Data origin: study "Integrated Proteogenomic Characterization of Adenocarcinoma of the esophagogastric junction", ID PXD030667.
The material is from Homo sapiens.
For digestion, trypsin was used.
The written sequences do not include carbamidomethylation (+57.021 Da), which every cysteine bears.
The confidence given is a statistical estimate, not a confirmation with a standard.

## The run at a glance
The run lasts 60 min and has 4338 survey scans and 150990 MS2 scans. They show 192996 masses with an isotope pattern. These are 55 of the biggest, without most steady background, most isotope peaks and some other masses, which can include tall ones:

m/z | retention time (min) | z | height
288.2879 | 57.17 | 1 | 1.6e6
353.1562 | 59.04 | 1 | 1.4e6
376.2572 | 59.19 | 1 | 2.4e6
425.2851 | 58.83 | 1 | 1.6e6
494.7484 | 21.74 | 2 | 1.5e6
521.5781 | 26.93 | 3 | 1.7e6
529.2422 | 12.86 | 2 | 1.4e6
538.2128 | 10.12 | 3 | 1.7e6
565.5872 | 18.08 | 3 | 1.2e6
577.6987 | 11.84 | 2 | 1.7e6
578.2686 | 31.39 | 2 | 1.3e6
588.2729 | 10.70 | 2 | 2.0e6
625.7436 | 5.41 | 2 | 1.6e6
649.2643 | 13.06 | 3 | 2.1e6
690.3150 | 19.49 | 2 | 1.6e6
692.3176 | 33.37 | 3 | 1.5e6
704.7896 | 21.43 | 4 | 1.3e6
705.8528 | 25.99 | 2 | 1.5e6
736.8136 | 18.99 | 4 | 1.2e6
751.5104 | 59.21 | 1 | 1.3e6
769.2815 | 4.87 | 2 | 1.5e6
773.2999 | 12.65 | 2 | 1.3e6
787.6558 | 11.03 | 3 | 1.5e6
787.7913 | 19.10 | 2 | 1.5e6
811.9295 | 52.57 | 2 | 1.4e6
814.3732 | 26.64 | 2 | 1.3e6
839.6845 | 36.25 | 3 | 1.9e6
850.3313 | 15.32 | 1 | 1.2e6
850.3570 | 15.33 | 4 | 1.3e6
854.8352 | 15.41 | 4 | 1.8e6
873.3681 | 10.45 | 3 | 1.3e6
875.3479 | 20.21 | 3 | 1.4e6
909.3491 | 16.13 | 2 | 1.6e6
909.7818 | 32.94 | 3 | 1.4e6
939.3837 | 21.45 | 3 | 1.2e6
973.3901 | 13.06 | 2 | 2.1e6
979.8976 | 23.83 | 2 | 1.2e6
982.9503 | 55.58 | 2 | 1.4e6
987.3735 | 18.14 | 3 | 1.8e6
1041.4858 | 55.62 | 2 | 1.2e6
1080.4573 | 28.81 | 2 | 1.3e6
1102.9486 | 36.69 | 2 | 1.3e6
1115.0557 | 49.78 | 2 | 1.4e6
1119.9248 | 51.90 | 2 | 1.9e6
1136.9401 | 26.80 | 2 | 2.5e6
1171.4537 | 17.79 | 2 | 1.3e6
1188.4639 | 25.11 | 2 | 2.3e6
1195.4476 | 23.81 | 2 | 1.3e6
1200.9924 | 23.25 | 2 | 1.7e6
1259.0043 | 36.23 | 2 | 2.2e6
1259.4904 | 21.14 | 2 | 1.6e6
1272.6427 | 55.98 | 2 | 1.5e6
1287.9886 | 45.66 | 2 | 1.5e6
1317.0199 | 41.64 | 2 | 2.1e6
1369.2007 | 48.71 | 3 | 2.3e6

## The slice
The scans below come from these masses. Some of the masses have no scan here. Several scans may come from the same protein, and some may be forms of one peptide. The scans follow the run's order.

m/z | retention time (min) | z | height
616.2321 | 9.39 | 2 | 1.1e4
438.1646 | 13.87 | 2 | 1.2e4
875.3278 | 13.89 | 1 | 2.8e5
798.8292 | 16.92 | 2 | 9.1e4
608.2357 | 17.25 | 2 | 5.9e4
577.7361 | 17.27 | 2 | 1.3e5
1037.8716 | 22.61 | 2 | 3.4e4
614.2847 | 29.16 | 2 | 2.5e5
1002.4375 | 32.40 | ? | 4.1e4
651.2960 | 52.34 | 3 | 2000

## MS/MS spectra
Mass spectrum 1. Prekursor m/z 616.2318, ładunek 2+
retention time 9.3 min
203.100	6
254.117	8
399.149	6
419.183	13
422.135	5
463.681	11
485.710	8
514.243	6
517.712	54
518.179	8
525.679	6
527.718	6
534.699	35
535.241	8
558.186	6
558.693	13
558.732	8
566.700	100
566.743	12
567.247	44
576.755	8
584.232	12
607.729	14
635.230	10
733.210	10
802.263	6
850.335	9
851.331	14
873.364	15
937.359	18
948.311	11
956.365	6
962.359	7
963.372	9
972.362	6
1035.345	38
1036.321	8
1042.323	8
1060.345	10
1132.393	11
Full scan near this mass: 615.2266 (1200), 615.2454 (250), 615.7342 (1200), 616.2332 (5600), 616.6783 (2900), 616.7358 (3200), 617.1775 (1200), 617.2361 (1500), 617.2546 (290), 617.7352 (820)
Candidate: VPSSQS[+79.9663]M[+15.9949]EDR
P(correct): 95%
Next best: none in contention
Source protein: Tight junction protein ZO-3 (TJP3, O95049)
Peaks accounted for:
- 419.183: y3
- 422.135: y6-H2O++
- 517.712: y9-H3PO4++
- 518.179: y8++
- 534.699: y9-CH4SO++
- 558.186: y9-NH3++
- 566.700: y9++
- 567.247: prec-H3PO4++
- 584.232: prec-CH4SO++
- 607.729: prec-NH3++
- 733.210: y5
- 850.335: y7-H3PO4
- 937.359: y8-H3PO4
- 948.311: y7
- 1035.345: y8
- 1132.393: y9

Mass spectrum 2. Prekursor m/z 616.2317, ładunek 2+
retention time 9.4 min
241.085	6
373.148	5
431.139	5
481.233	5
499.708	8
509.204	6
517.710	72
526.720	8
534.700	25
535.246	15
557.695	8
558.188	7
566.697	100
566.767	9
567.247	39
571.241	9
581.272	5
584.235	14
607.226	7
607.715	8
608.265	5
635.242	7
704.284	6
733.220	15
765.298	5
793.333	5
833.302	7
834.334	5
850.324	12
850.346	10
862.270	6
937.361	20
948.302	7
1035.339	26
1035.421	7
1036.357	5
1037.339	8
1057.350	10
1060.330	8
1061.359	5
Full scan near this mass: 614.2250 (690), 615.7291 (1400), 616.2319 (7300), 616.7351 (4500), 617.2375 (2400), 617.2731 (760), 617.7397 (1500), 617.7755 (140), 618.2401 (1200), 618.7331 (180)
Same precursor as scan 1 and at about the same time. Recurring here: scan 1's y5, y7, y8 and y9++.
Candidate: VPSSQS[+79.9663]M[+15.9949]EDR
P(correct): 99%
Next best: none in contention
Source protein: Tight junction protein ZO-3 (TJP3, O95049)
Peaks accounted for:
- 431.139: y6++
- 481.233: b5-H2O
- 517.710: y9-H3PO4++
- 534.700: y9-CH4SO++
- 557.695: y9-H2O++
- 558.188: y9-NH3++
- 566.697: y9++
- 567.247: prec-H3PO4++
- 584.235: prec-CH4SO++
- 607.226: prec-H2O++
- 607.715: prec-NH3++
- 635.242: y5-H3PO4
- 733.220: y5
- 850.346: y7-H3PO4
- 937.361: y8-H3PO4
- 948.302: y7
- 1035.339: y8
- 1057.350: b9

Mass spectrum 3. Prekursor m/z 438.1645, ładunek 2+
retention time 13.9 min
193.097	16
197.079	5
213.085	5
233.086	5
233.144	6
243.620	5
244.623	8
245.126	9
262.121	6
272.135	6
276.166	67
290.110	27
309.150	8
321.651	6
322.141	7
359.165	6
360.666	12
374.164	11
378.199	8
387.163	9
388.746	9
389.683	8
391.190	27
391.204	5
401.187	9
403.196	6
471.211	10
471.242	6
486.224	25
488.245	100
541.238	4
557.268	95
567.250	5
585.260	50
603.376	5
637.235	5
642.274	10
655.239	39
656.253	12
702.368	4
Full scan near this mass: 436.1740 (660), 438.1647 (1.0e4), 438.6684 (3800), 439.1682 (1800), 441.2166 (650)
Candidate: GYS[+79.9663]PDTR
P(correct): 99%
Next best: none in contention
Source protein: Tight junction protein ZO-3 (TJP3, O95049)
Peaks accounted for:
- 193.097: a2
- 213.085: int PD
- 244.623: y4++
- 276.166: y2
- 290.110: b3-H3PO4
- 360.666: y6-H3PO4++
- 374.164: y3-NH3
- 387.163: b4-H3PO4
- 391.190: y3
- 471.211: y4-NH3
- 488.245: y4
- 557.268: y5-H3PO4
- 637.235: y5-H2O
- 655.239: y5

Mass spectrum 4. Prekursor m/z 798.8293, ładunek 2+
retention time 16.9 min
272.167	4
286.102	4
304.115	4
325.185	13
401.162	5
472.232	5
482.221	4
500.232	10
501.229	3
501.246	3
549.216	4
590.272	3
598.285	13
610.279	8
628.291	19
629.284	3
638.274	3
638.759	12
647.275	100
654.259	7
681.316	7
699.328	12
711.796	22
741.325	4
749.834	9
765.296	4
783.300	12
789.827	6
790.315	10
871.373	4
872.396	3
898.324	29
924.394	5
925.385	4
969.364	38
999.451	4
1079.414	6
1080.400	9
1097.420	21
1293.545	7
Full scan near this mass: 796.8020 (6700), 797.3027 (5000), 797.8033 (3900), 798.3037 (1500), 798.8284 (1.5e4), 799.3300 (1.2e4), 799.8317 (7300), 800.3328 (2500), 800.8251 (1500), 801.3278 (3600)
Candidate: SSEPVQADESQS[+79.9663]PR
P(correct): 85%
Next best: SSEPVQADES[+79.9663]QSPR (prob. 10%)
Source protein: Tight junction protein ZO-3 (TJP3, O95049)
Peaks accounted for under the best match:
- 272.167: y2
- 286.102: b3-H2O
- 304.115: b3
- 325.185: int PVQ
- 401.162: b4
- 482.221: b5-H2O
- 500.232: b5
- 549.216: y9++
- 598.285: y11-H3PO4++
- 610.279: b6-H2O
- 628.291: b6
- 638.274: y11-H2O++
- 638.759: y11-NH3++
- 647.275: y11++
- 654.259: y5
- 681.316: b7-H2O
- 699.328: b7
- 711.796: y12++
- 749.834: prec-H3PO4++
- 765.296: y6-H2O
- 783.300: y6
- 789.827: prec-H2O++
- 790.315: prec-NH3++
- 898.324: y7
- 925.385: b9-H2O
- 969.364: y8
- 999.451: y9-H3PO4
- 1079.414: y9-H2O
- 1080.400: y9-NH3
- 1097.420: y9
- 1293.545: y11

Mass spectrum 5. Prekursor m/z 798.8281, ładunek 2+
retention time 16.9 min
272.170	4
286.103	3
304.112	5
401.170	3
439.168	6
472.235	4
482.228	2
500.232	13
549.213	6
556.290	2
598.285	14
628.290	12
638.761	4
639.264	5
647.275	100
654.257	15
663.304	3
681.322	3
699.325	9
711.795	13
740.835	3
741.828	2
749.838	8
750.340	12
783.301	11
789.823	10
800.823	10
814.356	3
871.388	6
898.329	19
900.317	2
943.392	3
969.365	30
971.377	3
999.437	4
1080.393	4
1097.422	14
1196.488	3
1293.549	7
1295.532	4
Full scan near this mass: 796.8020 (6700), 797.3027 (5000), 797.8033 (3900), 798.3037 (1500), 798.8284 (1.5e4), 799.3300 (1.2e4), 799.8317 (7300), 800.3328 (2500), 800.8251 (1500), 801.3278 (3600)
The same precursor as scan 4 and at about the same time. The peaks in common include that scan's y6, y7, y8, y9, y9++, y11, y11++ and y12++.
Candidate: SSEPVQADESQS[+79.9663]PR
P(correct): 98%
Next best: none in contention
Source protein: Tight junction protein ZO-3 (TJP3, O95049)
Peaks accounted for:
- 272.170: y2
- 286.103: b3-H2O
- 304.112: b3
- 401.170: b4
- 439.168: y3
- 472.235: a5
- 482.228: b5-H2O
- 500.232: b5
- 549.213: y9++
- 598.285: y11-H3PO4++
- 628.290: b6
- 638.761: y11-NH3++
- 639.264: y11-NH3++ isotope
- 647.275: y11++
- 654.257: y5
- 681.322: b7-H2O
- 699.325: b7
- 711.795: y12++
- 749.838: prec-H3PO4++
- 750.340: prec-H3PO4++ isotope
- 783.301: y6
- 789.823: prec-H2O++
- 814.356: b8
- 871.388: y8-H3PO4
- 898.329: y7
- 943.392: b9
- 969.365: y8
- 999.437: y9-H3PO4
- 1080.393: y9-NH3
- 1097.422: y9
- 1196.488: y10
- 1293.549: y11

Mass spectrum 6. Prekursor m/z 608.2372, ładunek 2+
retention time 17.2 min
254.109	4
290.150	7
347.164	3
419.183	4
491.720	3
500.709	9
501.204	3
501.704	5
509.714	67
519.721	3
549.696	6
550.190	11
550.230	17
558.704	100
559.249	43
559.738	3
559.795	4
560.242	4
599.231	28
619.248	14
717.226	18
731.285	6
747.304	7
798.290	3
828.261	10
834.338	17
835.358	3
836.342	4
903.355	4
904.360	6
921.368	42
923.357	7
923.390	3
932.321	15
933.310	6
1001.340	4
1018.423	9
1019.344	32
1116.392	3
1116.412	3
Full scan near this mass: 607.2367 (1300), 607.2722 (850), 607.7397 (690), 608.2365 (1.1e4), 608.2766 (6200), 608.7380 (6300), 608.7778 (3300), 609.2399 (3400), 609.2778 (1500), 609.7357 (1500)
Against scan 2, this peptide measures about 15.99 Da lighter. Shifted by that mass, divided by the ion's charge: that scan's y5 to 717.226, y7 to 932.321, y8 to 1019.344, y9++ to 558.704.
Candidate: VPSSQS[+79.9663]MEDR
P(correct): 99%
Next best: none in contention
Source protein: Tight junction protein ZO-3 (TJP3, O95049)
Peaks accounted for:
- 290.150: y2
- 419.183: y3
- 509.714: y9-H3PO4++
- 549.696: y9-H2O++
- 550.190: y9-NH3++
- 550.230: y4
- 558.704: y9++
- 559.249: prec-H3PO4++
- 599.231: prec-H2O++
- 619.248: y5-H3PO4
- 717.226: y5
- 747.304: y6-H3PO4
- 828.261: y6-NH3
- 834.338: y7-H3PO4
- 921.368: y8-H3PO4
- 932.321: y7
- 1001.340: y8-H2O
- 1018.423: y9-H3PO4
- 1019.344: y8
- 1116.412: y9

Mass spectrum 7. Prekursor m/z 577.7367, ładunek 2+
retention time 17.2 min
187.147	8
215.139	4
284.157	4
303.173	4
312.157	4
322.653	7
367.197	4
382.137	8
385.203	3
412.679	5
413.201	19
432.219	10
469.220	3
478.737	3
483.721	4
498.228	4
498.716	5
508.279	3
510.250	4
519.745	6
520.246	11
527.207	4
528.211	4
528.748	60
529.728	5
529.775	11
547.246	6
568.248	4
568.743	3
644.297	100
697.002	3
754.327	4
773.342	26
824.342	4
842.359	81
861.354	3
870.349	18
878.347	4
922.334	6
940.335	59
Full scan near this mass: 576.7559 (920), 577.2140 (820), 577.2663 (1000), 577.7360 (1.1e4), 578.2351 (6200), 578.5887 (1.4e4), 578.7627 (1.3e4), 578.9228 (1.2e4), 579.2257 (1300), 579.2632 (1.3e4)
Candidate: TIS[+79.9663]EPDEQR
P(correct): 99%
Next best: none in contention
Source protein: Tight junction protein ZO-3 (TJP3, O95049)
Peaks accounted for:
- 187.147: a2
- 215.139: b2
- 284.157: b3-H3PO4
- 303.173: y2
- 322.653: y5++
- 382.137: b3
- 413.201: b4-H3PO4
- 432.219: y3
- 510.250: b5-H3PO4
- 528.748: prec-H3PO4++
- 547.246: y4
- 644.297: y5
- 754.327: b7-H3PO4
- 773.342: y6
- 842.359: y7-H3PO4
- 922.334: y7-H2O
- 940.335: y7

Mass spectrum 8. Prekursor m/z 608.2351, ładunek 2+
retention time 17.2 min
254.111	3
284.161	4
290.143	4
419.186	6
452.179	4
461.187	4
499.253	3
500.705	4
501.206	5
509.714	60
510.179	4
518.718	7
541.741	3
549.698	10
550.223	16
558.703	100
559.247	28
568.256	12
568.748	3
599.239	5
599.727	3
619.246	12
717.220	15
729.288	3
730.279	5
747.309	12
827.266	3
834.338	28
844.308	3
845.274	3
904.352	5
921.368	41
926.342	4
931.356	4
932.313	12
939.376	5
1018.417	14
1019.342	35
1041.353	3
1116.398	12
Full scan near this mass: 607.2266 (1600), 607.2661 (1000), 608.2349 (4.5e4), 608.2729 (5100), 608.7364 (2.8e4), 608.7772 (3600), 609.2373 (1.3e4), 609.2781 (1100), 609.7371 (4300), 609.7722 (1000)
The same precursor as scan 6 and at about the same time. Recurring here: that scan's y2, y3, y4, y5, y7, y8, y9 and y9++.
Candidate: VPSSQS[+79.9663]MEDR
P(correct): 99%
Next best: none in contention
Source protein: Tight junction protein ZO-3 (TJP3, O95049)
Peaks accounted for:
- 284.161: b3
- 290.143: y2
- 419.186: y3
- 461.187: y8-H3PO4++
- 499.253: b5
- 509.714: y9-H3PO4++
- 510.179: y8++
- 549.698: y9-H2O++
- 550.223: y4
- 558.703: y9++
- 559.247: prec-H3PO4++
- 599.239: prec-H2O++
- 599.727: prec-NH3++
- 619.246: y5-H3PO4
- 717.220: y5
- 747.309: y6-H3PO4
- 827.266: y6-H2O
- 834.338: y7-H3PO4
- 845.274: y6
- 921.368: y8-H3PO4
- 926.342: b8
- 932.313: y7
- 1018.417: y9-H3PO4
- 1019.342: y8
- 1041.353: b9
- 1116.398: y9

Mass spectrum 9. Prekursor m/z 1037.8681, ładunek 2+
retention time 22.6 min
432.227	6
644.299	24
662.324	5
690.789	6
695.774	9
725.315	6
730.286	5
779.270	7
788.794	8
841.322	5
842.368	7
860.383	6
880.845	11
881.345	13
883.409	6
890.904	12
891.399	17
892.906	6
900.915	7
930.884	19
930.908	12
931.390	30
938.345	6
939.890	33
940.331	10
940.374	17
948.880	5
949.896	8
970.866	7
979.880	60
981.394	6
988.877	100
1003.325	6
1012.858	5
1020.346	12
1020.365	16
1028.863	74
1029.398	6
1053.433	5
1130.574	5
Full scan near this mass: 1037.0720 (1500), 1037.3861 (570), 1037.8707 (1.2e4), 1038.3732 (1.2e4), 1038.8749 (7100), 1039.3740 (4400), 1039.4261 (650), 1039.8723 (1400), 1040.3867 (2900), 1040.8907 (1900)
Relative to scan 7, the neutral mass is about 920.26 Da heavier. The peaks in common include scan 7's y3, y5 and y7.
Candidate: ESSVDS[+79.9663]RT[+79.9663]IS[+79.9663]EPDEQR
P(correct): 95%
Next best: none in contention
Source protein: Tight junction protein ZO-3 (TJP3, O95049)
Peaks accounted for:
- 432.227: y3
- 644.299: y5
- 695.774: y10++
- 730.286: y11-H3PO4++
- 779.270: y11++
- 841.322: b7
- 842.368: y7-H3PO4
- 880.845: y14-H3PO4++
- 881.345: y14-H3PO4++ isotope
- 940.331: y7
- 988.877: prec-H3PO4++
- 1028.863: prec-H2O++
- 1053.433: y8

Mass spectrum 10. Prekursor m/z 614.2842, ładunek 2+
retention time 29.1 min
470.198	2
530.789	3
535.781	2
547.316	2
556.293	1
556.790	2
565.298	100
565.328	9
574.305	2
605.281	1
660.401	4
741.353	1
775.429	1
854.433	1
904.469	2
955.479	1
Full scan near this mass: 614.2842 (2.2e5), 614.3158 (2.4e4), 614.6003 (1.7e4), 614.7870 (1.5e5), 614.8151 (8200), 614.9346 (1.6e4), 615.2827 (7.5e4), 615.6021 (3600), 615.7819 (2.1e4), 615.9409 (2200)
Candidate: S[+79.9663]REDLSALTR
P(correct): 99%
Next best: none in contention
Source protein: Tight junction protein ZO-3 (TJP3, O95049)
Peaks accounted for:
- 470.198: b4-H3PO4
- 530.789: y9++
- 547.316: y5
- 565.298: prec-H3PO4++
- 605.281: prec-H2O++
- 660.401: y6
- 741.353: b7-H3PO4
- 775.429: y7
- 854.433: b8-H3PO4
- 904.469: y8
- 955.479: b9-H3PO4

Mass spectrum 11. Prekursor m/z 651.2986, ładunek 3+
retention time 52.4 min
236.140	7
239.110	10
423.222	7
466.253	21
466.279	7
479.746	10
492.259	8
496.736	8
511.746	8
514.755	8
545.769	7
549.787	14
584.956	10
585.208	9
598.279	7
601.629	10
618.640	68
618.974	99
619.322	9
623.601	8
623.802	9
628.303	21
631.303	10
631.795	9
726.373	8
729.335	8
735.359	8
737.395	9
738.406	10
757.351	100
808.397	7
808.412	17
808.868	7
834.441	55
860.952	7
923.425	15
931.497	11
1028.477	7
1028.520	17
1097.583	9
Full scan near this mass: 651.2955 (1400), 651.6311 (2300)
Candidate: THFELEPS[+79.9663]PPSGLGFTR
P(correct): 90%
Next best: none in contention
Source protein: Tight junction protein ZO-3 (TJP3, O95049)
Peaks accounted for:
- 239.110: b2
- 466.253: y9++
- 598.279: y11++
- 618.640: prec-H3PO4+++
- 618.974: prec-H3PO4+++ isotope
- 628.303: b5
- 631.303: b12-H3PO4++
- 737.395: y7
- 757.351: b6
- 808.412: y15-H3PO4++
- 834.441: y8
- 923.425: b8-H3PO4
- 931.497: y9
- 1097.583: y11-H3PO4

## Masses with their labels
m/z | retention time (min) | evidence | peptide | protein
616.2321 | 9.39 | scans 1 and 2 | VPSSQS[+79.9663]M[+15.9949]EDR | TJP3
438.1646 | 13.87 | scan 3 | GYS[+79.9663]PDTR | TJP3
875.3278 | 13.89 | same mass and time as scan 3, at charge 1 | GYS[+79.9663]PDTR | TJP3
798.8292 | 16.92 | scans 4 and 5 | SSEPVQADESQS[+79.9663]PR | TJP3
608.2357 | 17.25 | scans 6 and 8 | VPSSQS[+79.9663]MEDR | TJP3
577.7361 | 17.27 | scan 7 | TIS[+79.9663]EPDEQR | TJP3
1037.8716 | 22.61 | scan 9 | ESSVDS[+79.9663]RT[+79.9663]IS[+79.9663]EPDEQR | TJP3
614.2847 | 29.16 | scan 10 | S[+79.9663]REDLSALTR | TJP3
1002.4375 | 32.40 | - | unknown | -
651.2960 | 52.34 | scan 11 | THFELEPS[+79.9663]PPSGLGFTR | TJP3

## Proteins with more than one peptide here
- Scans 1, 2, 3, 4, 5, 6, 7, 8, 9, 10 and 11: 7 peptides of Tight junction protein ZO-3 (TJP3, O95049). These scans cover residues 337-352, 366-382, 482-498, 591-600 and 845-858 of its 919 residues.